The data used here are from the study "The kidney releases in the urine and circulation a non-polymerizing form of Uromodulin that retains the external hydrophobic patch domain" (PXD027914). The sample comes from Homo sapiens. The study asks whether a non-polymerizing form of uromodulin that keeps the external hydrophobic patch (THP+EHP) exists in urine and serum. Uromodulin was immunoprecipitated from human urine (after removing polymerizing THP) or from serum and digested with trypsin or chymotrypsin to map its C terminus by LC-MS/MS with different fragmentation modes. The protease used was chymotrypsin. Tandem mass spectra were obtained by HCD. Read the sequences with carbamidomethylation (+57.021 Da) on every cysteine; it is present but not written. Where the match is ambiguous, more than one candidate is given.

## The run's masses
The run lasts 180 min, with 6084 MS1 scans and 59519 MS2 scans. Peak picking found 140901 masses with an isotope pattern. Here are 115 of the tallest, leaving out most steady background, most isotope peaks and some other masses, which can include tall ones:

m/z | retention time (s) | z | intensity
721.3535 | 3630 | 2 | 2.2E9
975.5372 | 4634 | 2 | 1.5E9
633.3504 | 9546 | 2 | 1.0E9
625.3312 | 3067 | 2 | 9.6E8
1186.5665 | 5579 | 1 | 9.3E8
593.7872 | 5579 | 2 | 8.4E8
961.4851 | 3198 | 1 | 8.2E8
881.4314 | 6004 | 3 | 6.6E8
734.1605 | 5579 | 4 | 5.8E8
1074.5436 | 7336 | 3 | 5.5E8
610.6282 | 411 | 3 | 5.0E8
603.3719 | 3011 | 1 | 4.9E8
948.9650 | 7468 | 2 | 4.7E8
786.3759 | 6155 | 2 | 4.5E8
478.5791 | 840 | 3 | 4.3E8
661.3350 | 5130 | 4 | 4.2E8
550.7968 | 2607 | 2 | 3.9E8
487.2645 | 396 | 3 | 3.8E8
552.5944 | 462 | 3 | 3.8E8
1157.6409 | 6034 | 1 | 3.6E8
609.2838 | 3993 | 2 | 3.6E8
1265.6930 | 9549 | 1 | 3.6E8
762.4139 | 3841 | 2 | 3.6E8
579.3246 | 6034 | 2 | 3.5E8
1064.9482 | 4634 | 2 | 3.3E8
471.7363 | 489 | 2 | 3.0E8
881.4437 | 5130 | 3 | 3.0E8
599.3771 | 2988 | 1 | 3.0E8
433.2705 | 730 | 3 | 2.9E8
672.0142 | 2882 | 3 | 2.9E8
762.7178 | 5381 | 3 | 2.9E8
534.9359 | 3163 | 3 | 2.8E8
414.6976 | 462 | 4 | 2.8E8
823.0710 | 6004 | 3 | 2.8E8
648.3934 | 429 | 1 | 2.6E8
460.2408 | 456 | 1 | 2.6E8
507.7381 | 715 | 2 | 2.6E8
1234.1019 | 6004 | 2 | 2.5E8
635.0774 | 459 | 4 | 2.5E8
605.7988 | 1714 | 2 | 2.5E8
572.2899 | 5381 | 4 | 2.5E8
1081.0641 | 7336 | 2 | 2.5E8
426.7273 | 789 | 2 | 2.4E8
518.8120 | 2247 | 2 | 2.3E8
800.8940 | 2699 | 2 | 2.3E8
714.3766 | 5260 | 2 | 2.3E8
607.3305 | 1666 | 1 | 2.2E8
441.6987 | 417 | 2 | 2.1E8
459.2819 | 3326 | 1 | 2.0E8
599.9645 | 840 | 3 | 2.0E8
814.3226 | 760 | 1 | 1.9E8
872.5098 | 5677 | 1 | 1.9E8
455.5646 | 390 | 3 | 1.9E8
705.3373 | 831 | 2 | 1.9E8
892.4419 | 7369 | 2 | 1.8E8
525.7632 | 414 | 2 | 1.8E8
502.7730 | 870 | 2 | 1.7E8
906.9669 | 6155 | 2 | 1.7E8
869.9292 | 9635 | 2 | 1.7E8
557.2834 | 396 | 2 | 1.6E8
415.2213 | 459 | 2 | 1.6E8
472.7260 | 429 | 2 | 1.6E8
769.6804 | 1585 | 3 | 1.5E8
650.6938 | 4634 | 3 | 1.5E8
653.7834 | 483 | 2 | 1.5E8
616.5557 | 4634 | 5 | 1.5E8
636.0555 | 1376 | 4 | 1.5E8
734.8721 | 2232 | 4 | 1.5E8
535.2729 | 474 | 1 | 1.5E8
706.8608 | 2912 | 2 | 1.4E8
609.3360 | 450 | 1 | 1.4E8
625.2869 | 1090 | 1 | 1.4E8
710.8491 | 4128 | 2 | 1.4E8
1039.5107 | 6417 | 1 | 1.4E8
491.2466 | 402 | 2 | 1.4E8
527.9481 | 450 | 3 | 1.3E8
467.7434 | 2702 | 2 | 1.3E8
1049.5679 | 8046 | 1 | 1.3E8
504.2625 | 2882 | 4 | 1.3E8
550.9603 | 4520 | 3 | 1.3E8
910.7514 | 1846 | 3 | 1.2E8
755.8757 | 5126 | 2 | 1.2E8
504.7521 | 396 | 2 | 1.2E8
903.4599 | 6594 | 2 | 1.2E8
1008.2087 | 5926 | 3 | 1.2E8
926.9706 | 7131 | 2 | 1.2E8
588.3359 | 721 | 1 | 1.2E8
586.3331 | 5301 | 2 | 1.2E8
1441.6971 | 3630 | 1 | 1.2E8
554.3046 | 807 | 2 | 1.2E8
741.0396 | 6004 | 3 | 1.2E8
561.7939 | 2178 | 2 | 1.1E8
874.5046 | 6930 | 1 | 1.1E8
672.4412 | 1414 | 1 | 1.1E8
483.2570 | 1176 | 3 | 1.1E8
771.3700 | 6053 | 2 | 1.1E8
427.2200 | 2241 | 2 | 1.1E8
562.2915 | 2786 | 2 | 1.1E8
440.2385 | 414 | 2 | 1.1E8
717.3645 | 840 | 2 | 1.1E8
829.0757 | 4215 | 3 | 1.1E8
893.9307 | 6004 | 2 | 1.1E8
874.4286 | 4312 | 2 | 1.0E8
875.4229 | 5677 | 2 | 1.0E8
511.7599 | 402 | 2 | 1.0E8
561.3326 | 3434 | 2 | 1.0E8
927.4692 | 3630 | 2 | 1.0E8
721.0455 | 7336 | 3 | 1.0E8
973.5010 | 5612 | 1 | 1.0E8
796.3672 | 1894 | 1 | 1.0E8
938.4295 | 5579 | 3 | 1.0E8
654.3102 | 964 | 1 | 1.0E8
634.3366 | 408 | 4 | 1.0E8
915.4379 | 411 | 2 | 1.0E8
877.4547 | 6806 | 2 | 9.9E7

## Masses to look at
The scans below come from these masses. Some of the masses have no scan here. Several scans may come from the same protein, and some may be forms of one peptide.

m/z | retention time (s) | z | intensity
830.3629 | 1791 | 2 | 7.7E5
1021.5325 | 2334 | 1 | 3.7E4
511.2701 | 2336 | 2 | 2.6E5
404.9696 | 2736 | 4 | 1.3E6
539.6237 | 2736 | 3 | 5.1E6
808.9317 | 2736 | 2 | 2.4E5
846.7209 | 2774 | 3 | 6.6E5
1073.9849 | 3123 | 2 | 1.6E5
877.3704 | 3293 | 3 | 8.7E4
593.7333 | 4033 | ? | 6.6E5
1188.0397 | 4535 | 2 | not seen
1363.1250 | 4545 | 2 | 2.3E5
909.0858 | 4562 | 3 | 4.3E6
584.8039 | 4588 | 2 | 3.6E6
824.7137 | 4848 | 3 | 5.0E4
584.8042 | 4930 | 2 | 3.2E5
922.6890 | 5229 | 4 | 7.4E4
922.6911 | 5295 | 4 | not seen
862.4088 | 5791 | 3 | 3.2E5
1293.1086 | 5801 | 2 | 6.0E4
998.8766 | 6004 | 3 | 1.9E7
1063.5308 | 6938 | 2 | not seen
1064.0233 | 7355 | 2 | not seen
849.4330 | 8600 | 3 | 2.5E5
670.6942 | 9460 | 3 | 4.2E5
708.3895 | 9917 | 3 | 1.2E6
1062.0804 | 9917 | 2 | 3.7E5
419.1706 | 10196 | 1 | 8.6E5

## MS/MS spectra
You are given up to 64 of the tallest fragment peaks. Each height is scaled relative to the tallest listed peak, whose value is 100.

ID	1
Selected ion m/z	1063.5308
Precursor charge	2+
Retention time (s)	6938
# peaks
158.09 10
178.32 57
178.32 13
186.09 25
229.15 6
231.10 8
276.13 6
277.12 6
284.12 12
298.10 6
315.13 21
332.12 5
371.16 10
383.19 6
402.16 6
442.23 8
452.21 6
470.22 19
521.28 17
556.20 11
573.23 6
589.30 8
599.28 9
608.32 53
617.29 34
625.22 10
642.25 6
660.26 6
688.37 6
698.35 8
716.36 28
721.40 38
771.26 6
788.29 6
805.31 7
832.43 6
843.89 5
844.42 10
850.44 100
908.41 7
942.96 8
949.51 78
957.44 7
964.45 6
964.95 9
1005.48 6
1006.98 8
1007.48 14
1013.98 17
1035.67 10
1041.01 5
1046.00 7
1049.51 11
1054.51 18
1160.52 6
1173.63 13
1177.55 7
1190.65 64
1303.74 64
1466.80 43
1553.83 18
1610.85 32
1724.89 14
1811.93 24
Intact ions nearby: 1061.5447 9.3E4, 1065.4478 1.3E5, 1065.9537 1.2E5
Top hit: NAESNGSYLQLVEISRAQF
Confidence: confident
Explained peaks: 158.09 a2, 186.09 b2, 276.13 y2-H2O, 277.12 y2-NH3, 298.10 b3-NH3, 315.13 b3, 402.16 b4, 521.28 y4, 556.20 b6-NH3, 573.23 b6, 608.32 y5, 642.25 b7-H2O, 660.26 b7, 721.40 y6, 805.31 b8-H2O, 832.43 y7-H2O, 850.44 y7, 949.51 y8, 1160.52 b11-NH3, 1173.63 y10-NH3, 1177.55 b11, 1190.65 y10, 1303.74 y11, 1466.80 y12, 1553.83 y13, 1610.85 y14, 1724.89 y15, 1811.93 y16

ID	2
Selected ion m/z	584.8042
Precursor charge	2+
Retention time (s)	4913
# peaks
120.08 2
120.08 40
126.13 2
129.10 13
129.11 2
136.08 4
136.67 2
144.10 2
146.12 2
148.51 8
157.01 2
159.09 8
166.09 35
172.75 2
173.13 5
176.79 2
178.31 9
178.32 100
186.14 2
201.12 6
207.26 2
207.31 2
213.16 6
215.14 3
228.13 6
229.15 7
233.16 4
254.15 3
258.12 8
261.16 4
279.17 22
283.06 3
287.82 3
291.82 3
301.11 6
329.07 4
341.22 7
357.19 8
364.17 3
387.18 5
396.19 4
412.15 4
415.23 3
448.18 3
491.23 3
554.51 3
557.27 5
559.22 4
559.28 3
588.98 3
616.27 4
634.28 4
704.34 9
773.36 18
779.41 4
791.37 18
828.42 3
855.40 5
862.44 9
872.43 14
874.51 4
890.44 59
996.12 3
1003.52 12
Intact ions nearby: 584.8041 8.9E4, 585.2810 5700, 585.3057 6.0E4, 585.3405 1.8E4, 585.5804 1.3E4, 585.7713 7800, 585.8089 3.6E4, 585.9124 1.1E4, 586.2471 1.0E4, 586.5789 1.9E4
Top hit: KQDGQFSVLF
Confidence: confident
Explained peaks: 120.08 Imm-F, 166.09 y1, 213.16 internal VL, 261.16 y2-H2O, 279.17 y2, 301.11 internal QDG, 387.18 b7-H2O 2+, 396.19 b7 2+, 448.18 internal DGQF, 557.27 b5, 704.34 b6, 773.36 b7-H2O, 779.41 y7-H2O, 791.37 b7, 862.44 a8, 872.43 b8-H2O, 890.44 b8, 1003.52 b9

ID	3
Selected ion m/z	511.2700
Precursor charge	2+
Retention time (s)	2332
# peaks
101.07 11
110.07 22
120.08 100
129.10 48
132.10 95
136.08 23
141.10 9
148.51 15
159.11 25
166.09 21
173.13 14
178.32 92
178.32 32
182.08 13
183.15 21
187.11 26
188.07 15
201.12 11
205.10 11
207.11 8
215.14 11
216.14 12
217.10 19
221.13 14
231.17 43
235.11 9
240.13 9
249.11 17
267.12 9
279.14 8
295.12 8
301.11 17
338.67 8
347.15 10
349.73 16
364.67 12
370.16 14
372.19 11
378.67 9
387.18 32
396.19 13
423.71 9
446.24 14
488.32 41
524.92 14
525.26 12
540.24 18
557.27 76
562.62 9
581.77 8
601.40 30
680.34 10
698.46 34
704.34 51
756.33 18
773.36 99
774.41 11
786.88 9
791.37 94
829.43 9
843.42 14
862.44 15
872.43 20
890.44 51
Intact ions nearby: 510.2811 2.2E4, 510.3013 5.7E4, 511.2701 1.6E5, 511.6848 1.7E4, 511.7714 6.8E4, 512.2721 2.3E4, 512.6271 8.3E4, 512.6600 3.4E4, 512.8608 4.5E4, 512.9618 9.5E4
Compared with scan 2, the neutral mass is about 147.07 Da lighter. Recurring here: scan 2's b5, b6, b7, b7 2+ and b8. Moved by the same mass: that scan's y2 to 132.10 (y1 here).
Top hit: KQDGQFSVL
Confidence: fairly confident
Explained peaks: 101.07 Imm-Q, 120.08 Imm-F, 132.10 y1, 159.11 internal SV-CO, 187.11 internal SV, 207.11 internal FS-CO, 217.10 internal FS-H2O, 231.17 y2, 235.11 internal FS, 240.13 b2-NH3, 279.14 b5 2+, 301.11 internal QDG, 372.19 b3, 387.18 b7-H2O 2+, 396.19 b7 2+, 540.24 b5-NH3, 557.27 b5, 704.34 b6, 773.36 b7-H2O, 791.37 b7, 862.44 a8, 872.43 b8-H2O, 890.44 b8

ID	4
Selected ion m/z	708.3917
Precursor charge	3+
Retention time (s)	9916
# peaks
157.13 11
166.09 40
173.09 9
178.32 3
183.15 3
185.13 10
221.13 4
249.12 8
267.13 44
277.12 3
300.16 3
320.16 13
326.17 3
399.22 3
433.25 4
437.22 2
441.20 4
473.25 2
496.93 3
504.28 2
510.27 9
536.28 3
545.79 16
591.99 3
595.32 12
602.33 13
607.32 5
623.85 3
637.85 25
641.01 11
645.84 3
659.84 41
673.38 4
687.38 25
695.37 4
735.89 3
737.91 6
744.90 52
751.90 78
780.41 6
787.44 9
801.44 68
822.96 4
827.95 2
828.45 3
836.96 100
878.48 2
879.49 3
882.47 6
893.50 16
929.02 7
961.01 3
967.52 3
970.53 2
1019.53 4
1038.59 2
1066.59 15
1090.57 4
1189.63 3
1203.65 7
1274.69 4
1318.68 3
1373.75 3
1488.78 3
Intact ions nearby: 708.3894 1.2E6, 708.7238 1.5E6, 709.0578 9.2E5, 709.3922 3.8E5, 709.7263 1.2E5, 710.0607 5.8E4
Top hit: LAPLN[Deamidated]DSRVVHAVEVALATF
Confidence: fairly confident
Explained peaks: 157.13 a2, 166.09 y1, 173.09 internal AT, 185.13 b2, 249.12 y2-H2O, 267.13 y2, 300.16 internal AVE, 320.16 y3-H2O, 326.17 internal PLN[Deamidated], 399.22 internal AVEV, 433.25 y4-H2O, 437.22 internal HAVE, 441.20 internal PLN[Deamidated]D, 504.28 y5-H2O, 602.33 b11 2+, 637.85 b12 2+, 687.38 b13 2+, 751.90 b14 2+, 801.44 b15 2+, 827.95 b16-H2O 2+, 828.45 b16-H2O 2+ M+1, 836.96 b16 2+, 893.50 b17 2+, 929.02 b18 2+, 961.01 y18-H2O 2+, 967.52 b9, 970.53 b19-H2O 2+, 1038.59 a10, 1066.59 b10, 1203.65 b11, 1274.69 b12, 1373.75 b13

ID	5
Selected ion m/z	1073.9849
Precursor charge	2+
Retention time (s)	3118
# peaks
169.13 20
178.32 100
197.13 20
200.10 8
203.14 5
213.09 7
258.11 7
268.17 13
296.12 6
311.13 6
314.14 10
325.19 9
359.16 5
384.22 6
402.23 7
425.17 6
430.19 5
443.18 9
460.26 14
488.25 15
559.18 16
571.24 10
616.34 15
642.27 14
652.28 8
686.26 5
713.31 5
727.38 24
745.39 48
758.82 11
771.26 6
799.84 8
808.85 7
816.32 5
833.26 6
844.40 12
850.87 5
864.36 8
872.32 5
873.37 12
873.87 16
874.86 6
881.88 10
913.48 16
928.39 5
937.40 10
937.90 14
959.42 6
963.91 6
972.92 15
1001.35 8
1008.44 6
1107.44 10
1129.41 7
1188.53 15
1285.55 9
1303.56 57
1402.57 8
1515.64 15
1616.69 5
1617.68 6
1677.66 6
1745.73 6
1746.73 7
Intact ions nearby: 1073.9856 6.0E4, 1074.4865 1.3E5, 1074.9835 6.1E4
Top hit: PVAGYKEPACDDPDTEQAAL
Confidence: confident
Explained peaks: 169.13 a2, 197.13 b2, 200.10 internal QA, 203.14 y2, 213.09 internal DP, 258.11 internal EQ, 268.17 b3, 296.12 internal PDT-H2O, 314.14 internal PDT, 325.19 b4, 359.16 internal TEQ, 384.22 y4-H2O, 402.23 y4, 430.19 internal TEQA, 443.18 internal PDTE, 460.26 a5, 488.25 b5, 559.18 internal PACDD, 571.24 internal PDTEQ, 616.34 b6, 642.27 internal PDTEQA, 652.28 b12 2+, 727.38 b7-H2O, 745.39 b7, 799.84 b15-H2O 2+, 808.85 b15 2+, 844.40 y8, 864.36 b16-H2O 2+, 873.37 b16 2+, 873.87 b16 2+ M+1, 913.48 b9, 928.39 b17-H2O 2+, 937.40 b17 2+, 937.90 b17 2+ M+1, 963.91 b18-H2O 2+, 972.92 b18 2+, 1008.44 b19 2+, 1188.53 b11, 1285.55 b12-H2O, 1303.56 b12, 1402.57 y13, 1515.64 b14, 1616.69 b15, 1617.68 b15 M+1, 1745.73 b16, 1746.73 b16 M+1

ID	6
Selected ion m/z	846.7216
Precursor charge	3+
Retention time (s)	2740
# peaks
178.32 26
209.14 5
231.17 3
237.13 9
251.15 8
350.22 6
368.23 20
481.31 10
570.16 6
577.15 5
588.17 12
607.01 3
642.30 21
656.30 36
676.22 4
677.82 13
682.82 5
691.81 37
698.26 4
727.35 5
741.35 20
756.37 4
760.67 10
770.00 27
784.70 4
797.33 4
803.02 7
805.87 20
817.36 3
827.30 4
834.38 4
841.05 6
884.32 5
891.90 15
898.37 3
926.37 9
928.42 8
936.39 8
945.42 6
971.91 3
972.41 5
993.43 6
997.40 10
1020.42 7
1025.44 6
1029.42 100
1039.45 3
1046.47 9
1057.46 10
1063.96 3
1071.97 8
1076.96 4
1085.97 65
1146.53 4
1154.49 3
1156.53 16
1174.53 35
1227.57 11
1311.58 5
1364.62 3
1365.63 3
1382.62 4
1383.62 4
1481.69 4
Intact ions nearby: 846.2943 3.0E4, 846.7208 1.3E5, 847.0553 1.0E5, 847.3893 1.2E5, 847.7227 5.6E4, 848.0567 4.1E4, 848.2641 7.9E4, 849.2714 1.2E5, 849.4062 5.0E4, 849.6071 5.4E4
Top hit: AN[Deamidated]CSVRQQTQHAVEGDCDIHVL
Confidence: leaning
Other candidates: ANCSVRQ[Deamidated]QTQHAVEGDCDIHVL (doubtful)
The doubt is over which residue is modified.
Explained peaks for the first candidate: 209.14 internal HV-CO, 231.17 y2, 237.13 internal HV, 251.15 internal IH, 350.22 y3-H2O, 368.23 y3, 481.31 y4, 656.30 b11 2+, 682.82 y12 2+, 691.81 b12 2+, 741.35 b13 2+, 756.37 y6, 784.70 y20 3+, 805.87 b14 2+, 817.36 b7, 834.38 b15 2+, 841.05 precursor-NH3 3+, 891.90 b16 2+, 928.42 y8, 945.42 b8, 971.91 b17 2+, 972.41 b17 2+ M+1, 1020.42 b18-H2O 2+, 1029.42 b18 2+, 1039.45 y9-H2O, 1046.47 b9, 1057.46 y9, 1076.96 b19-H2O 2+, 1085.97 b19 2+, 1146.53 a10, 1154.49 b20 2+, 1156.53 y10, 1174.53 b10, 1227.57 y11, 1311.58 b11, 1364.62 y12, 1365.63 y12 M+1, 1382.62 b12, 1383.62 b12 M+1, 1481.69 b13

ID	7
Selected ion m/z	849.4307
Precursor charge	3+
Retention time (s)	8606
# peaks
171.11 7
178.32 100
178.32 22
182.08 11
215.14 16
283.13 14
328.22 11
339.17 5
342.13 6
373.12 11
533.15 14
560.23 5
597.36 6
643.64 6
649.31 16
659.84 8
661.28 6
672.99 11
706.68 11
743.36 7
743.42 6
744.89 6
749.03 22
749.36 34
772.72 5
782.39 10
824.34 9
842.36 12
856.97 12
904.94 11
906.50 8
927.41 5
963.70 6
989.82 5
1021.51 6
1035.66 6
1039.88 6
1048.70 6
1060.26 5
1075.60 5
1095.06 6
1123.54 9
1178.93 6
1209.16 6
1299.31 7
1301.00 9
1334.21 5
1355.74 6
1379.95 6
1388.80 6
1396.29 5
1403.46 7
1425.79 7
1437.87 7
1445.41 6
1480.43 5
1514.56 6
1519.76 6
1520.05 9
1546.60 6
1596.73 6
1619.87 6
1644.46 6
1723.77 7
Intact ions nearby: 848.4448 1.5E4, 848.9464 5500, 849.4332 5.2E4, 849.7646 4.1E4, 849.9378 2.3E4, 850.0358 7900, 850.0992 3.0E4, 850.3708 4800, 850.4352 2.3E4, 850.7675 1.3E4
Top hit: CPDCPLLAPLN[Deamidated]DSRVVHAVEVAL
Confidence: tentative
Explained peaks: 373.12 b3, 533.15 b4, 904.94 b16 2+, 927.41 b8, 1619.87 y15

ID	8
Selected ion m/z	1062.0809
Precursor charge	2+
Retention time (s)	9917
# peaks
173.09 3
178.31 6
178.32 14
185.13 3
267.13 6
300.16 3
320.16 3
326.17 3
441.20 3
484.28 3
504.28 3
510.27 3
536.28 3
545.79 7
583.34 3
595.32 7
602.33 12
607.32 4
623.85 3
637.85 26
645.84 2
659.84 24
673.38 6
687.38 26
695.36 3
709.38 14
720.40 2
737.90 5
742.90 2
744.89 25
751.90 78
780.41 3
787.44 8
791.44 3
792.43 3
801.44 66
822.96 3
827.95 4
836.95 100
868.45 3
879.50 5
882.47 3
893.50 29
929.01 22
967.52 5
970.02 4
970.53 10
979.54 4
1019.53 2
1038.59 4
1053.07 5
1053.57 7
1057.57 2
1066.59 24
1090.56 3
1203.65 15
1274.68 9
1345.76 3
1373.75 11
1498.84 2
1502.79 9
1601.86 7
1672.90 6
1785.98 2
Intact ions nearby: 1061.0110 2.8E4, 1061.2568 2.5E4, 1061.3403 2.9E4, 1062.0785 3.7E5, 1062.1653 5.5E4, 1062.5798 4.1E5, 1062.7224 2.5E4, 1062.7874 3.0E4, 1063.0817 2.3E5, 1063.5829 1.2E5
The same neutral mass as scan 4, at another charge and at about the same time. Recurring here: that scan's b13, b13 2+, b14 2+, b15 2+, b16 2+, b17 2+, b18 2+ and y2.
Top hit: LAPLN[Deamidated]DSRVVHAVEVALATF
Confidence: fairly confident
Explained peaks: 173.09 internal AT, 185.13 b2, 267.13 y2, 300.16 internal AVE, 320.16 y3-H2O, 326.17 internal PLN[Deamidated], 441.20 internal PLN[Deamidated]D, 504.28 y5-H2O, 602.33 b11 2+, 637.85 b12 2+, 687.38 b13 2+, 742.90 b14-H2O 2+, 751.90 b14 2+, 792.43 b15-H2O 2+, 801.44 b15 2+, 827.95 b16-H2O 2+, 836.95 b16 2+, 868.45 b8, 893.50 b17 2+, 929.01 b18 2+, 967.52 b9, 970.02 y18 2+, 970.53 b19-H2O 2+, 979.54 b19 2+, 1038.59 a10, 1053.07 precursor-H2O 2+, 1053.57 precursor-NH3 2+, 1057.57 y10, 1066.59 b10, 1203.65 b11, 1274.68 b12, 1345.76 a13, 1373.75 b13, 1498.84 y14, 1502.79 b14, 1601.86 b15, 1672.90 b16, 1785.98 b17

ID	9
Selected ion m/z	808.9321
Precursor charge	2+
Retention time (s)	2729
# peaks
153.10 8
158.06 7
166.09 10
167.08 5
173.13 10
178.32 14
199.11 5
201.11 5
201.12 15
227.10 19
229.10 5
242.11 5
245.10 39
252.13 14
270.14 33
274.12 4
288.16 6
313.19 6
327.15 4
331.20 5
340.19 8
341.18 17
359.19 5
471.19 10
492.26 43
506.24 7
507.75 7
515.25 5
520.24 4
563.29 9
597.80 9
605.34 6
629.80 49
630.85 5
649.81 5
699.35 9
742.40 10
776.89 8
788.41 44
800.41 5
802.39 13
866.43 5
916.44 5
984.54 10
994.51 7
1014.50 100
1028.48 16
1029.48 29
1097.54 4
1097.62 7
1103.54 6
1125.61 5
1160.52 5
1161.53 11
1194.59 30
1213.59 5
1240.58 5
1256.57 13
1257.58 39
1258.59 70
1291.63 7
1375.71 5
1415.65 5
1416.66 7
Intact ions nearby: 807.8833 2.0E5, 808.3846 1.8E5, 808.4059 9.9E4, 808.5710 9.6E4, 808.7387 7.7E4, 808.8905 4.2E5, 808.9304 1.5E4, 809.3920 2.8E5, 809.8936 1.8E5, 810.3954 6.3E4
Top hit: AAVDYINKHLPRGY
Confidence: fairly confident
Explained peaks: 492.26 y4, 520.24 b5, 605.34 y5, 630.85 y10 2+, 742.40 y6, 800.41 precursor-NH3 2+, 984.54 y8, 994.51 b9-H2O, 1097.62 y9, 1125.61 b10, 1375.71 y11
Further peaks fit a co-eluting peptide: VTSAPM[Oxidation]PEPQAPGRY [z=2] - 201.12 b2, 288.16 b3, 359.19 b4, 563.29 y5, 788.41 y7, 1014.50 y9, 1161.53 y10, 1258.59 y11, 1416.66 y13

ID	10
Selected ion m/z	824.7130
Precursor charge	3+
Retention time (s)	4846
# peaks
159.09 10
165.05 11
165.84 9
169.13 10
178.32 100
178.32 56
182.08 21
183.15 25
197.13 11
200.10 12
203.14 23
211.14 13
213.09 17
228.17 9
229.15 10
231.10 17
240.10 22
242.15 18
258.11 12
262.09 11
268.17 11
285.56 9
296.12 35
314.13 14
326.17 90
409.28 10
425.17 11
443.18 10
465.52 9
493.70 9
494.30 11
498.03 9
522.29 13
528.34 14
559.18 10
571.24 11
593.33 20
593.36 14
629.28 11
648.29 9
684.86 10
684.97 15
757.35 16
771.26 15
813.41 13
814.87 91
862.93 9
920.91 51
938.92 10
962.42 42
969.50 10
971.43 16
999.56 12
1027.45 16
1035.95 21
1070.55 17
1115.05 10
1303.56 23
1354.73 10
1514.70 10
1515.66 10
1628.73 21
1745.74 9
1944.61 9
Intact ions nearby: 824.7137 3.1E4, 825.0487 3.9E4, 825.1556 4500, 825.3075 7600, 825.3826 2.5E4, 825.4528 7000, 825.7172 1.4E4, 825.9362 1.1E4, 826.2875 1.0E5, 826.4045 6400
Compared with scan 5, the neutral mass is about 325.16 Da heavier. Shared peaks include that scan's y2. Shifted by that mass: that scan's b2 to 522.29 (b5 here), b3 to 593.33 (b6 here), b5 to 813.41 (b8 here), b7 to 1070.55 (b10 here), b12 to 1628.73 (b15 here).
Top hit: PLDPVAGYKEPACDDPDTEQAAL
Confidence: confident
Explained peaks: 169.13 internal PV-CO, 183.15 a2, 197.13 internal PV, 200.10 internal QA, 203.14 y2, 211.14 b2, 213.09 internal DP, 231.10 internal TE, 240.10 internal EQ-H2O, 258.11 internal EQ, 268.17 internal PVA, 296.12 internal PDT-H2O, 314.13 internal PDT, 326.17 b3, 443.18 internal PDTE, 494.30 a5, 522.29 b5, 559.18 internal PACDD, 571.24 internal PDTEQ, 593.33 b6, 757.35 b14 2+, 813.41 b8, 814.87 b15 2+, 920.91 b17 2+, 962.42 b18-H2O 2+, 971.43 b18 2+, 1027.45 b19-NH3 2+, 1035.95 b19 2+, 1070.55 b10, 1628.73 b15

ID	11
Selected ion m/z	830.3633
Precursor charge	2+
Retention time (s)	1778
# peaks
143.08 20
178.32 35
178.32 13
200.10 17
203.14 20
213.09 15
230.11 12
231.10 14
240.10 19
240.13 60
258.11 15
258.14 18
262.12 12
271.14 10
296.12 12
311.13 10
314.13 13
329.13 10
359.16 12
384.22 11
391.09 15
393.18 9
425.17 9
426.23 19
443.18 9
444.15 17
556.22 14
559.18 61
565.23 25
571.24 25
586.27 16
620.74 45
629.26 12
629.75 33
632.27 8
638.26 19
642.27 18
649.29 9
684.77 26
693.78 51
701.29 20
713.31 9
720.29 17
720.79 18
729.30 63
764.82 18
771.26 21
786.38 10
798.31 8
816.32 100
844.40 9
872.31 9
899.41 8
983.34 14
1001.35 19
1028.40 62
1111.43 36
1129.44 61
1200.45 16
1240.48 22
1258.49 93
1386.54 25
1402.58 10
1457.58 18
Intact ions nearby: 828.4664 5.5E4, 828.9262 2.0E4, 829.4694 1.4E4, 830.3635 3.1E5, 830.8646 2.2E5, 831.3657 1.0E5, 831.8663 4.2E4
Compared with scan 5, the neutral mass is about 487.24 Da lighter. The peaks in common include that scan's y2, y8 and y13. Moved by the same mass: that scan's b7 to 258.14 (b2 here), b9 to 426.23 (b4 here), b11 to 701.29 (b6 here), b12 to 816.32 (b7 here), b14 to 1028.40 (b9 here).
Top hit: KEPACDDPDTEQAAL
Confidence: confident
Explained peaks: 143.08 internal AA, 200.10 internal QA, 203.14 y2, 213.09 internal DP, 230.11 internal EQ-CO, 231.10 internal TE, 240.10 internal EQ-H2O, 240.13 b2-H2O, 258.11 internal EQ, 258.14 b2, 271.14 internal QAA, 296.12 internal PDT-H2O, 314.13 internal PDT, 329.13 internal PAC, 359.16 internal TEQ, 384.22 y4-H2O, 391.09 internal CDD, 426.23 b4, 443.18 internal PDTE, 444.15 internal PACD, 556.22 b10-H2O 2+, 559.18 internal PACDD, 565.23 b10 2+, 571.24 internal PDTEQ, 586.27 b5, 620.74 b11-H2O 2+, 629.75 b11 2+, 642.27 internal PDTEQA, 684.77 b12-H2O 2+, 693.78 b12 2+, 701.29 b6, 720.29 b13-H2O 2+, 720.79 b13-NH3 2+, 729.30 b13 2+, 764.82 b14 2+, 798.31 b7-H2O, 816.32 b7, 844.40 y8, 1028.40 b9, 1111.43 b10-H2O, 1129.44 b10, 1240.48 b11-H2O, 1258.49 b11, 1386.54 b12, 1402.58 y13, 1457.58 b13

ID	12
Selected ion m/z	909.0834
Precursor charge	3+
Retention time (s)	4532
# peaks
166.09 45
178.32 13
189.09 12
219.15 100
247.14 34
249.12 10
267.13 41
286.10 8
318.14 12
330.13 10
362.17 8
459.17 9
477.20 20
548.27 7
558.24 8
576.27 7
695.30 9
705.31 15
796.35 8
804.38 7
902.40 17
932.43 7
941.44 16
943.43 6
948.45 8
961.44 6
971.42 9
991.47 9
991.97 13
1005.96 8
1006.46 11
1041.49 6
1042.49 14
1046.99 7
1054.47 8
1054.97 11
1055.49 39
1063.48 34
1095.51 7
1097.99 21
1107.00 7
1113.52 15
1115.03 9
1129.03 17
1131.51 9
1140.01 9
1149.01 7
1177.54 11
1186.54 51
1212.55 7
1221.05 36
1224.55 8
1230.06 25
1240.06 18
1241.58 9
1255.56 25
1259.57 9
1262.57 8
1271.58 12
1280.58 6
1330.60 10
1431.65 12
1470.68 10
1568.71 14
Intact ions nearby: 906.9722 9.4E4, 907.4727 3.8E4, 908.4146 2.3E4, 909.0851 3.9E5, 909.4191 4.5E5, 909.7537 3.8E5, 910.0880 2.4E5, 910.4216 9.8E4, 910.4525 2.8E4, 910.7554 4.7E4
Top hit: FVDDVEVHTAQTQPREEQFN[Deamidated]STF
Confidence: confident
Explained peaks: 166.09 y1, 189.09 internal ST, 219.15 a2, 247.14 b2, 249.12 y2-H2O, 267.13 y2, 330.13 internal VDD, 362.17 b3, 459.17 internal DDVE, 477.20 b4, 548.27 a5, 576.27 b5, 705.31 b6, 804.38 b7, 941.44 b8, 961.44 y16 2+, 991.47 b17 2+, 991.97 b17 2+ M+1, 1042.49 b9, 1046.99 b18-NH3 2+, 1055.49 b18 2+, 1095.51 b10-H2O, 1113.52 b10, 1129.03 b19 2+, 1177.54 b20-H2O 2+, 1186.54 b20 2+, 1221.05 b21-H2O 2+, 1224.55 b11-NH3, 1230.06 b21 2+, 1240.06 y21 2+, 1241.58 b11, 1255.56 y10, 1271.58 b22-H2O 2+, 1280.58 b22 2+, 1470.68 b13

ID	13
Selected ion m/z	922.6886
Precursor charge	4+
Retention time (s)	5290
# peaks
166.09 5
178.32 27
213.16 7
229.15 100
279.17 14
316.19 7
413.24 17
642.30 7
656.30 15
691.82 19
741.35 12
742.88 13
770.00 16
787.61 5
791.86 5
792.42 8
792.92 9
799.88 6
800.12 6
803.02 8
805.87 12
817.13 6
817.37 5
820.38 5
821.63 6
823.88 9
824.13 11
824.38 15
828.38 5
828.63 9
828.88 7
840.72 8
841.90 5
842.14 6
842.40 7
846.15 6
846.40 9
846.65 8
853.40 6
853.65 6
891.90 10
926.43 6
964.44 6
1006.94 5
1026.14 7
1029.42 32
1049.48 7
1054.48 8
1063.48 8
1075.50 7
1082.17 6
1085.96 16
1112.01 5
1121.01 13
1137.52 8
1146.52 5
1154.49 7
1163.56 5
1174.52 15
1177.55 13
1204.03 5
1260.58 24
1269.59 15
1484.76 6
Top hit: AN[Deamidated]CSVRQQTQHAVEGDCDIHVLKQDGQFSVLF
Confidence: tentative
Other candidates: ANCSVRQ[Deamidated]QTQHAVEGDCDIHVLKQDGQFSVLF (doubtful); ANCSVRQQTQ[Deamidated]HAVEGDCDIHVLKQDGQFSVLF (doubtful); ANCSVRQQ[Deamidated]TQHAVEGDCDIHVLKQDGQFSVLF (doubtful)
The doubt is over which residue is modified.
Explained peaks for the first candidate: 166.09 y1, 279.17 y2, 656.30 b11 2+, 691.82 b12 2+, 741.35 b13 2+, 770.00 b20 3+, 803.02 b21 3+, 805.87 b14 2+, 840.72 b22 3+, 891.90 b16 2+, 964.44 b25 3+, 1026.14 b27 3+, 1029.42 b18 2+, 1085.96 b19 2+, 1154.49 b20 2+, 1174.52 b10, 1204.03 b21 2+

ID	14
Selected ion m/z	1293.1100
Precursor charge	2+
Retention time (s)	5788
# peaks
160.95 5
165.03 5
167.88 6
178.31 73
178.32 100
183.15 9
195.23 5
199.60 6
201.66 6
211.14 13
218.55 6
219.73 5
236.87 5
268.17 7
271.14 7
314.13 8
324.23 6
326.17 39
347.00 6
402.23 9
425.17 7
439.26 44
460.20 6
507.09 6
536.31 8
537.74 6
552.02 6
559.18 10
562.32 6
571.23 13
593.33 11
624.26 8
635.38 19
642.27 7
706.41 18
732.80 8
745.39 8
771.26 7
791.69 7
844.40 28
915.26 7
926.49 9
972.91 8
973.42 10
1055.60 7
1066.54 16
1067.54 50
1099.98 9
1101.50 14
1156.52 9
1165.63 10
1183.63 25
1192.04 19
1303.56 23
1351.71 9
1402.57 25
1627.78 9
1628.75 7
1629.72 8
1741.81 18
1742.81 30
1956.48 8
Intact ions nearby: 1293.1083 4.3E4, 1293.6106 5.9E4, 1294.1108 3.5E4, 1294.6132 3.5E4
Relative to scan 10, this peptide measures about 113.09 Da heavier. Shifted by that mass: that scan's b2 to 324.23 (b3 here), b3 to 439.26 (b4 here), b5 to 635.38 (b6 here), b6 to 706.41 (b7 here), b8 to 926.49 (b9 here).
Top hit: IPLDPVAGYKEPACDDPDTEQAAL
Confidence: confident
Explained peaks: 183.15 a2, 211.14 b2, 268.17 internal PVA, 271.14 internal QAA, 314.13 internal PDT, 324.23 b3, 326.17 internal PLD, 402.23 y4, 439.26 b4, 536.31 b5, 559.18 internal PACDD, 571.23 internal PDTEQ, 593.33 internal PLDPVA, 635.38 b6, 642.27 internal PDTEQA, 706.41 b7, 844.40 y8, 926.49 b9, 1156.52 b21 2+, 1165.63 b11-H2O, 1183.63 b11, 1192.04 b22 2+, 1351.71 b13, 1402.57 y13, 1741.81 b16, 1742.81 b16 M+1

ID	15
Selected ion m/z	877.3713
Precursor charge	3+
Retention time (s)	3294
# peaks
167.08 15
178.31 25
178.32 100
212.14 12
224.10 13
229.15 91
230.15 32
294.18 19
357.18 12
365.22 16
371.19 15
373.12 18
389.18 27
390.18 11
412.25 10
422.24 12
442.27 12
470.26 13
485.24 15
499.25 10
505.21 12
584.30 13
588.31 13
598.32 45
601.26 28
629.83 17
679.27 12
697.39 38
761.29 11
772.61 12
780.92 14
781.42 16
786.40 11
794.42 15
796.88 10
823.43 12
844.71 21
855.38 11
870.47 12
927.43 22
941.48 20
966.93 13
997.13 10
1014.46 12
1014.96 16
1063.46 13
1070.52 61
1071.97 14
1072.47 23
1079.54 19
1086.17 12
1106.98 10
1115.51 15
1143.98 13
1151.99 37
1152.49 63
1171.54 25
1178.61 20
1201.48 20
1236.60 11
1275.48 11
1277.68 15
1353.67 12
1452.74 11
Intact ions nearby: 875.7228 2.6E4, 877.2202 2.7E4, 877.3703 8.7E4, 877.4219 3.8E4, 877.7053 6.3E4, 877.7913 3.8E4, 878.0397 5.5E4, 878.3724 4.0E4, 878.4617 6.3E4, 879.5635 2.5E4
Top hit: TKCDSSPDS[Phospho]AEDVRKLCPDCPL
Confidence: leaning
Explained peaks: 212.14 b2-H2O, 229.15 y2, 230.15 b2, 373.12 internal CPD, 389.18 y3, 390.18 b3, 505.21 b4, 601.26 y5, 679.27 b6, 761.29 y6, 844.71 precursor-H3PO4 3+, 927.43 y16-H3PO4 2+, 1014.46 y18-H3PO4 2+, 1014.96 b18-H3PO4 2+, 1071.97 y19-H3PO4 2+, 1072.47 b19-H3PO4 2+, 1151.99 y20-H3PO4 2+, 1152.49 b20-H3PO4 2+, 1201.48 b20 2+, 1275.48 b12-H3PO4

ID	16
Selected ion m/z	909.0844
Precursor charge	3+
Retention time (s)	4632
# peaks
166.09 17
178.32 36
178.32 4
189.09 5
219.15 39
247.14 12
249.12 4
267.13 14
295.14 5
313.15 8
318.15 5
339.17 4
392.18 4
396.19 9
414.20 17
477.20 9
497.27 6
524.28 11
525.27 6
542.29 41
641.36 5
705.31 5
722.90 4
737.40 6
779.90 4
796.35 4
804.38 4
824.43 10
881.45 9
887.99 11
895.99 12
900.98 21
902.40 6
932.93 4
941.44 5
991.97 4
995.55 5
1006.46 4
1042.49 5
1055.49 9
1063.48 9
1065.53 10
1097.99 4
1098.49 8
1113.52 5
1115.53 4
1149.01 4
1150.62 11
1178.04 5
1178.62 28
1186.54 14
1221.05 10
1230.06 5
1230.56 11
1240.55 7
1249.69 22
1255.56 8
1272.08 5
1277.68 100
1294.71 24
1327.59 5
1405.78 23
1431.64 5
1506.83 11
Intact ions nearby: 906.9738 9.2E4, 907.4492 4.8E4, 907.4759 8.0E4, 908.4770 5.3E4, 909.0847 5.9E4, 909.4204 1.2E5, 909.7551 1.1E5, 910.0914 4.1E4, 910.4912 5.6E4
The same precursor as scan 12, but 2 min later. The peaks in common include scan 12's b9, b10, b18 2+, b20 2+, b21 2+, y1, y2 and y10.
Top hit: FVDDVEVHTAQTQPREEQFN[Deamidated]STF
Confidence: fairly confident
Other candidates: FVDDVEVHTAQTQPREEQ[Deamidated]FNSTF (doubtful)
The doubt is over which residue is modified.
Explained peaks for the first candidate: 166.09 y1, 219.15 a2, 247.14 b2, 249.12 y2-H2O, 267.13 y2, 477.20 b4, 705.31 b6, 804.38 b7, 941.44 b8, 1042.49 b9, 1055.49 b18 2+, 1113.52 b10, 1178.04 b20-NH3 2+, 1186.54 b20 2+, 1221.05 b21-H2O 2+, 1230.06 b21 2+, 1230.56 b21 2+ M+1, 1255.56 y10, 1272.08 b22-NH3 2+

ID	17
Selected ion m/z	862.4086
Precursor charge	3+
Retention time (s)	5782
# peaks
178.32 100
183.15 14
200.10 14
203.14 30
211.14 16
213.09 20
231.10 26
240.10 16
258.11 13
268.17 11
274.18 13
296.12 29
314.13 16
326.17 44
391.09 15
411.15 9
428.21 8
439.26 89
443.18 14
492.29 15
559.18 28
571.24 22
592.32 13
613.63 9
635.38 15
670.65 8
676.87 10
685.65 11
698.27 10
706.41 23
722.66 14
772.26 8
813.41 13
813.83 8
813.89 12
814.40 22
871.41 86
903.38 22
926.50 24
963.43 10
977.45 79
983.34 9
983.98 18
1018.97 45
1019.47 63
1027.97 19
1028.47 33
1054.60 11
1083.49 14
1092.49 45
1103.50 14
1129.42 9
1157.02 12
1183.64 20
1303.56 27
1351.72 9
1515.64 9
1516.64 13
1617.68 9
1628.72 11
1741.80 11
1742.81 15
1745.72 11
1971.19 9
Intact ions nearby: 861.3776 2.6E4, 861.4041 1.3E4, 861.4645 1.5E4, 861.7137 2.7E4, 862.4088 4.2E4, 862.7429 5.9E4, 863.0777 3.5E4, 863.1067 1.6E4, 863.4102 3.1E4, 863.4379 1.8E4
The same neutral mass as scan 14, in a different charge state and at about the same time. Shared peaks include that scan's b2, b4, b6, b7, b9, b11, b13 and b16.
Top hit: IPLDPVAGYKEPACDDPDTEQAAL
Confidence: confident
Explained peaks: 183.15 a2, 200.10 internal QA, 203.14 y2, 211.14 b2, 213.09 internal DP, 231.10 internal TE, 240.10 internal EQ-H2O, 258.11 internal EQ, 268.17 internal PVA, 274.18 y3, 296.12 internal PDT-H2O, 314.13 internal PDT, 326.17 internal PLD, 391.09 internal CDD, 439.26 b4, 443.18 internal PDTE, 559.18 internal PACDD, 571.24 internal PDTEQ, 592.32 b11 2+, 635.38 b6, 706.41 b7, 813.89 b15 2+, 814.40 b15 2+ M+1, 871.41 b16 2+, 903.38 y16-NH3 2+, 926.50 b9, 977.45 b18 2+, 1018.97 b19-H2O 2+, 1019.47 b19-H2O 2+ M+1, 1027.97 b19 2+, 1028.47 b19 2+ M+1, 1054.60 b10, 1083.49 b20-H2O 2+, 1092.49 b20 2+, 1183.64 b11, 1351.72 b13, 1741.80 b16, 1742.81 b16 M+1

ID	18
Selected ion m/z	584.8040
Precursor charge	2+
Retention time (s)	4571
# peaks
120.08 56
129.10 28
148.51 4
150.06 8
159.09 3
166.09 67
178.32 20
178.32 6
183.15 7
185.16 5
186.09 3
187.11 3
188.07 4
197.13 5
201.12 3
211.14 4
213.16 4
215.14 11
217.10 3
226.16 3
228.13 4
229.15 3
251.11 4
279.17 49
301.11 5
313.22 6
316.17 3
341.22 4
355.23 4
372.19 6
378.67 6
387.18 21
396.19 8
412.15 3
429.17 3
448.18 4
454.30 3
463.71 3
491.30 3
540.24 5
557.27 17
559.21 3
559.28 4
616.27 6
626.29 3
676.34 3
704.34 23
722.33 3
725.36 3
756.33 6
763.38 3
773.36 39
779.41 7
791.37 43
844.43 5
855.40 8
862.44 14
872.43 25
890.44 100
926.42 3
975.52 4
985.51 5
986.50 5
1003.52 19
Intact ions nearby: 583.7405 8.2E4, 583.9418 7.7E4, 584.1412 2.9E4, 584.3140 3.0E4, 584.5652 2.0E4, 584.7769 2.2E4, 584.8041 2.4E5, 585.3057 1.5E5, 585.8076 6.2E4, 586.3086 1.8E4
The same precursor as scan 2, but 6 min earlier. Shared peaks include that scan's b5, b6, b7, b7 2+, b8, b9, y1 and y2.
Top hit: KQDGQFSVLF
Confidence: confident
Explained peaks: 120.08 Imm-F, 166.09 y1, 185.16 internal VL-CO, 186.09 internal GQ, 187.11 internal SV, 213.16 internal VL, 279.17 y2, 301.11 internal QDG, 372.19 b3, 387.18 b7-H2O 2+, 396.19 b7 2+, 429.17 internal QDGQ, 448.18 internal DGQF, 540.24 b5-NH3, 557.27 b5, 676.34 a6, 704.34 b6, 763.38 a7, 773.36 b7-H2O, 779.41 y7-H2O, 791.37 b7, 862.44 a8, 872.43 b8-H2O, 890.44 b8, 975.52 a9, 985.51 b9-H2O, 986.50 b9-NH3, 1003.52 b9

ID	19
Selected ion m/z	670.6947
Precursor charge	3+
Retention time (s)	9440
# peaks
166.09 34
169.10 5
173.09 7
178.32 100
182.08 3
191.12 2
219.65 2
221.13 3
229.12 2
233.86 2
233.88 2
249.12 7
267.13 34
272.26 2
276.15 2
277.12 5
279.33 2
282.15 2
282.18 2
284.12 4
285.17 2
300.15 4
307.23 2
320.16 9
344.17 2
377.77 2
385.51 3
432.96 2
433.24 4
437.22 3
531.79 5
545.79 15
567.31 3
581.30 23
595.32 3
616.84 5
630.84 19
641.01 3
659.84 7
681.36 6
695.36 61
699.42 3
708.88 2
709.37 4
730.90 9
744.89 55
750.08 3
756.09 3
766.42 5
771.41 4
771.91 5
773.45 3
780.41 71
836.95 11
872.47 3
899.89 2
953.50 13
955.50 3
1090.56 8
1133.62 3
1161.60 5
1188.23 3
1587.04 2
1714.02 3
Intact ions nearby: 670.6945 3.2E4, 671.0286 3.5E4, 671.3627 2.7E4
Compared with scan 8, this peptide measures about 113.08 Da lighter. Recurring here: scan 8's y2. Shifted by that mass, divided by the ion's charge: scan 8's b10 to 953.50 (b9 here), b11 to 1090.56 (b10 here), b11 2+ to 545.79 (b10 2+ here), b12 to 1161.60 (b11 here), b12 2+ to 581.30 (b11 2+ here).
Top hit: APLN[Deamidated]DSRVVHAVEVALATF
Confidence: fairly confident
Explained peaks: 166.09 y1, 169.10 b2, 173.09 internal AT, 229.12 internal LN[Deamidated], 249.12 y2-H2O, 267.13 y2, 282.15 internal AVE-H2O, 282.18 b3, 300.15 internal AVE, 320.16 y3-H2O, 433.24 y4-H2O, 437.22 internal HAVE, 545.79 b10 2+, 581.30 b11 2+, 630.84 b12 2+, 695.36 b13 2+, 744.89 b14 2+, 771.41 b15-H2O 2+, 771.91 b15-H2O 2+ M+1, 780.41 b15 2+, 836.95 b16 2+, 872.47 b17 2+, 953.50 b9, 1090.56 b10, 1161.60 b11

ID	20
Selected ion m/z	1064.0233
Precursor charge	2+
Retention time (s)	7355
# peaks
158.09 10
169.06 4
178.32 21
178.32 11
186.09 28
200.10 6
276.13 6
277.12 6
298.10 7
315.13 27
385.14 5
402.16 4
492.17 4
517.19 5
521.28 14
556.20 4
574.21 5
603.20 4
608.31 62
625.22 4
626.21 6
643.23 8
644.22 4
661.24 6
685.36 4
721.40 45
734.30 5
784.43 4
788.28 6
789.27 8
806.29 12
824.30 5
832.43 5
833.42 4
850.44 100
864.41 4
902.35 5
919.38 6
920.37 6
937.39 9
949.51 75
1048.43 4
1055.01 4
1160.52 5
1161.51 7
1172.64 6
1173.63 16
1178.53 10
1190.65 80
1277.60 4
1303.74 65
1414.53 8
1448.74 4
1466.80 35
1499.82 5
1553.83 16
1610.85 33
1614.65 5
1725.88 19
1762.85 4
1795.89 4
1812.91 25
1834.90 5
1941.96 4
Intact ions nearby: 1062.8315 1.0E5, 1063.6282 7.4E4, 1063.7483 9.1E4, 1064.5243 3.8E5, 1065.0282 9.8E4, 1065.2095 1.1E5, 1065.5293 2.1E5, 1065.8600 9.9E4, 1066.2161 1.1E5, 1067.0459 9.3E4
Relative to scan 1, this peptide measures about 0.99 Da heavier. Recurring here: that scan's y6, y7, y8, y10, y11, y12, y13 and y14. Shifted by that mass: scan 1's b6 to 574.21, b7 to 661.24, b11 to 1178.53, y15 to 1725.88, y16 to 1812.91.
Top hit: NAESN[Deamidated]GSYLQLVEISRAQF
Confidence: confident
Explained peaks: 158.09 a2, 169.06 b2-NH3, 186.09 b2, 200.10 internal AQ, 276.13 y2-H2O, 277.12 y2-NH3, 298.10 b3-NH3, 315.13 b3, 385.14 b4-NH3, 402.16 b4, 517.19 b5, 521.28 y4, 556.20 b6-H2O, 574.21 b6, 608.31 y5, 643.23 b7-H2O, 644.22 b7-NH3, 661.24 b7, 721.40 y6, 806.29 b8-H2O, 824.30 b8, 832.43 y7-H2O, 833.42 y7-NH3, 850.44 y7, 919.38 b9-H2O, 937.39 b9, 949.51 y8, 1048.43 b10-NH3, 1055.01 precursor-H2O 2+, 1160.52 b11-H2O, 1161.51 b11-NH3, 1172.64 y10-H2O, 1173.63 y10-NH3, 1178.53 b11, 1190.65 y10, 1277.60 b12, 1303.74 y11, 1466.80 y12, 1553.83 y13, 1610.85 y14, 1725.88 y15, 1762.85 b16, 1795.89 y16-NH3, 1812.91 y16, 1941.96 y17

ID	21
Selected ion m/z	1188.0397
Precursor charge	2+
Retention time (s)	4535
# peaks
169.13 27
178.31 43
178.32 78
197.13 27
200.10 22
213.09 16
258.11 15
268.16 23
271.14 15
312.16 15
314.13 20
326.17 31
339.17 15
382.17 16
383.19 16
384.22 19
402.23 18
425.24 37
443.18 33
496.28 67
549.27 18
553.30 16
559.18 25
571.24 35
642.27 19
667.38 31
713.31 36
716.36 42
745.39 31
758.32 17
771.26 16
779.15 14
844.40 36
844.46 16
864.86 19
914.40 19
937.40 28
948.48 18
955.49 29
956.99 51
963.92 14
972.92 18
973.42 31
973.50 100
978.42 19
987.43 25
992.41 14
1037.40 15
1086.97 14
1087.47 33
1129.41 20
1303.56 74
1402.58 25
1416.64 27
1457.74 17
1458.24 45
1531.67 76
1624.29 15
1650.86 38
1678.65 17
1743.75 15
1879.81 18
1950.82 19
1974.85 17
Against scan 10, the neutral mass is about 97.05 Da lighter. Moved by the same mass: scan 10's b5 to 425.24 (b4 here), b6 to 496.28 (b5 here), b8 to 716.36 (b7 here), b10 to 973.50 (b9 here), b15 to 1531.67 (b14 here).
Top hit: LDPVAGYKEPACDDPDTEQAAL
Confidence: confident
Explained peaks: 268.16 internal PVA, 271.14 internal QAA, 312.16 internal DPV, 314.13 internal PDT, 326.17 b3, 383.19 internal DPVA, 384.22 y4-H2O, 402.23 y4, 425.24 b4, 443.18 internal PDTE, 496.28 b5, 553.30 b6, 559.18 internal PACDD, 571.24 internal PDTEQ, 642.27 internal PDTEQA, 716.36 b7, 844.40 y8, 844.46 b8, 955.49 b9-H2O, 973.50 b9, 978.42 b18-H2O 2+, 987.43 b18 2+, 1086.97 b20 2+, 1087.47 b20 2+ M+1, 1402.58 y13, 1416.64 b13, 1531.67 b14, 1743.75 b16, 1879.81 y17, 1950.82 y18

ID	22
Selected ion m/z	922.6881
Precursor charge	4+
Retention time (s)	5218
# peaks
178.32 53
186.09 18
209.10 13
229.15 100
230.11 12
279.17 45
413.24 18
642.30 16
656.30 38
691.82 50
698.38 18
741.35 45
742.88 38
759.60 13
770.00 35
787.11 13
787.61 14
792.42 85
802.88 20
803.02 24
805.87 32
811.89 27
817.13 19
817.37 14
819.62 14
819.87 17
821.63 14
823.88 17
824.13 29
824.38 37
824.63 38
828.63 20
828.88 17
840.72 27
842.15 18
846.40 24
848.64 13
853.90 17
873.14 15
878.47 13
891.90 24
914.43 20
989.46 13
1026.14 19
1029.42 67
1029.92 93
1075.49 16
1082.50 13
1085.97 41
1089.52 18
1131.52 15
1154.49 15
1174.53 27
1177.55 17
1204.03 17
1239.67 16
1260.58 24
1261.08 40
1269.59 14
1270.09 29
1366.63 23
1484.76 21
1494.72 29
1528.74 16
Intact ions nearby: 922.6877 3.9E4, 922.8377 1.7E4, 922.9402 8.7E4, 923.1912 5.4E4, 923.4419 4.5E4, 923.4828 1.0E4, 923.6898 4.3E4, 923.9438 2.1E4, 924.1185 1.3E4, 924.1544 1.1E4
Top hit: ANCSVRQ[Deamidated]QTQHAVEGDCDIHVLKQDGQFSVLF
Confidence: tentative
Other candidates: ANCSVRQQTQ[Deamidated]HAVEGDCDIHVLKQDGQFSVLF (doubtful); ANCSVRQQ[Deamidated]TQHAVEGDCDIHVLKQDGQFSVLF (doubtful); AN[Deamidated]CSVRQQTQHAVEGDCDIHVLKQDGQFSVLF (doubtful)
The doubt is over which residue is modified.
Explained peaks for the first candidate: 186.09 b2, 279.17 y2, 656.30 b11 2+, 691.82 b12 2+, 741.35 b13 2+, 770.00 b20 3+, 803.02 b21 3+, 805.87 b14 2+, 840.72 b22 3+, 891.90 b16 2+, 1026.14 b27 3+, 1029.42 b18 2+, 1029.92 b18 2+ M+1, 1085.97 b19 2+, 1154.49 b20 2+, 1174.53 b10, 1204.03 b21 2+, 1260.58 b22 2+, 1261.08 b22 2+ M+1

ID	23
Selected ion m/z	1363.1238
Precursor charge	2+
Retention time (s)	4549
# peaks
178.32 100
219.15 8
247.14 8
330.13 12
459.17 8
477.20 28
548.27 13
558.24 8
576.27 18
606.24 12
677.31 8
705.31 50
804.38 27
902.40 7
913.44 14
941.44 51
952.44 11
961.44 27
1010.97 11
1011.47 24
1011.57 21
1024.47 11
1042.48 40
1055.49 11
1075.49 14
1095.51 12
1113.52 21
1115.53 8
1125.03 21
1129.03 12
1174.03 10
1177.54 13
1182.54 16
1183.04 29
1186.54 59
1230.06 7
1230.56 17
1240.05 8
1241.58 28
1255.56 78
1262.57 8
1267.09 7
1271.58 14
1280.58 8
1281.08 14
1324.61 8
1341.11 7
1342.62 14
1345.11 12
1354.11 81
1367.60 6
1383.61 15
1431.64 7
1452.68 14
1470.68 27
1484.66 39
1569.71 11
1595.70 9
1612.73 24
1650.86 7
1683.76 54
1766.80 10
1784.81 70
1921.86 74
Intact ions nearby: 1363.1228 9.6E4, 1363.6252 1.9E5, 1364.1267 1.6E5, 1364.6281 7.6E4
Same neutral mass as scan 16, in a different charge state. Shared peaks include that scan's b7, b8, b9, b10, b18 2+, b20 2+, b21 2+ and y10.
Top hit: FVDDVEVHTAQTQPREEQFN[Deamidated]STF
Confidence: confident
Explained peaks: 219.15 a2, 247.14 b2, 330.13 internal VDD, 459.17 internal DDVE, 477.20 b4, 548.27 a5, 576.27 b5, 677.31 a6, 705.31 b6, 804.38 b7, 913.44 a8, 941.44 b8, 952.44 y16-H2O 2+, 961.44 y16 2+, 1010.97 y17 2+, 1011.47 y17 2+ M+1, 1024.47 b9-H2O, 1042.48 b9, 1055.49 b18 2+, 1075.49 y18 2+, 1095.51 b10-H2O, 1113.52 b10, 1125.03 y19 2+, 1129.03 b19 2+, 1174.03 y20-NH3 2+, 1177.54 b20-H2O 2+, 1182.54 y20 2+, 1183.04 y20 2+ M+1, 1186.54 b20 2+, 1230.06 b21 2+, 1230.56 b21 2+ M+1, 1240.05 y21 2+, 1241.58 b11, 1255.56 y10, 1271.58 b22-H2O 2+, 1280.58 b22 2+, 1281.08 y22-NH3 2+, 1324.61 b12-H2O, 1342.62 b12, 1354.11 precursor-H2O 2+, 1383.61 y11, 1452.68 b13-H2O, 1470.68 b13, 1484.66 y12, 1595.70 y13-NH3, 1612.73 y13, 1683.76 y14, 1766.80 y15-H2O, 1784.81 y15, 1921.86 y16

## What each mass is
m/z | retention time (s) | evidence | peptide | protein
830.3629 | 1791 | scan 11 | KEPACDDPDTEQAAL | AHSG of Bos taurus, a contaminant
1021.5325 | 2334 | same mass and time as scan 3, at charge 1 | KQDGQFSVL | AHSG of Bos taurus, a contaminant
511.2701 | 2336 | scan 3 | KQDGQFSVL | AHSG of Bos taurus, a contaminant
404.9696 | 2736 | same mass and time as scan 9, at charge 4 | AAVDYINKHLPRGY | AHSG of Bos taurus, a contaminant
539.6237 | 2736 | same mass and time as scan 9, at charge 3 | AAVDYINKHLPRGY | AHSG of Bos taurus, a contaminant
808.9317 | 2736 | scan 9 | AAVDYINKHLPRGY | AHSG of Bos taurus, a contaminant
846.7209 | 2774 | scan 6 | AN[Deamidated]CSVRQQTQHAVEGDCDIHVL (site uncertain) | AHSG of Bos taurus, a contaminant
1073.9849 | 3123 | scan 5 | PVAGYKEPACDDPDTEQAAL | AHSG of Bos taurus, a contaminant
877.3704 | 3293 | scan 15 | TKCDSSPDS[Phospho]AEDVRKLCPDCPL (uncertain) | AHSG of Bos taurus, a contaminant, if the peptide is right
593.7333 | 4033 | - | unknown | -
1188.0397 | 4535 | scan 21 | LDPVAGYKEPACDDPDTEQAAL | AHSG of Bos taurus, a contaminant
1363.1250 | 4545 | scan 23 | FVDDVEVHTAQTQPREEQFN[Deamidated]STF | -
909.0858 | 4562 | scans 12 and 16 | FVDDVEVHTAQTQPREEQFN[Deamidated]STF | -
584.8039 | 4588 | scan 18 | KQDGQFSVLF | AHSG of Bos taurus, a contaminant
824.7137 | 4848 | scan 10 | PLDPVAGYKEPACDDPDTEQAAL | AHSG of Bos taurus, a contaminant
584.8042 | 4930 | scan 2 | KQDGQFSVLF | AHSG of Bos taurus, a contaminant
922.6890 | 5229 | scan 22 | ANCSVRQ[Deamidated]QTQHAVEGDCDIHVLKQDGQFSVLF (site uncertain) | AHSG of Bos taurus, a contaminant
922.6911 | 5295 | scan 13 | AN[Deamidated]CSVRQQTQHAVEGDCDIHVLKQDGQFSVLF (site uncertain) | AHSG of Bos taurus, a contaminant
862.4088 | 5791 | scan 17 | IPLDPVAGYKEPACDDPDTEQAAL | AHSG of Bos taurus, a contaminant
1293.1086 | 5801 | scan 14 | IPLDPVAGYKEPACDDPDTEQAAL | AHSG of Bos taurus, a contaminant
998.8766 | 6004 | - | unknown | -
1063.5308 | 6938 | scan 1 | NAESNGSYLQLVEISRAQF | AHSG of Bos taurus, a contaminant
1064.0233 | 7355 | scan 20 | NAESN[Deamidated]GSYLQLVEISRAQF | AHSG of Bos taurus, a contaminant
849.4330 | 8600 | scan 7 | CPDCPLLAPLN[Deamidated]DSRVVHAVEVAL (uncertain) | AHSG of Bos taurus, a contaminant, if the peptide is right
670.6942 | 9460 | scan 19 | APLN[Deamidated]DSRVVHAVEVALATF | AHSG of Bos taurus, a contaminant
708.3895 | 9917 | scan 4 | LAPLN[Deamidated]DSRVVHAVEVALATF | AHSG of Bos taurus, a contaminant
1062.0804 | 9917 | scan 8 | LAPLN[Deamidated]DSRVVHAVEVALATF | AHSG of Bos taurus, a contaminant
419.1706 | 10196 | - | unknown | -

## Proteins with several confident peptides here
- Scans 1, 2, 3, 4, 5, 6, 8, 9, 10, 11, 13, 14, 17, 18, 19, 20, 21 and 22: 13 peptides of Alpha-2-HS-glycoprotein (AHSG, P12763, Bos taurus), a common contaminant. These scans cover residues 19-56, 98-129 and 152-190 of its 359 residues. Scans 7 and 15 may belong here too.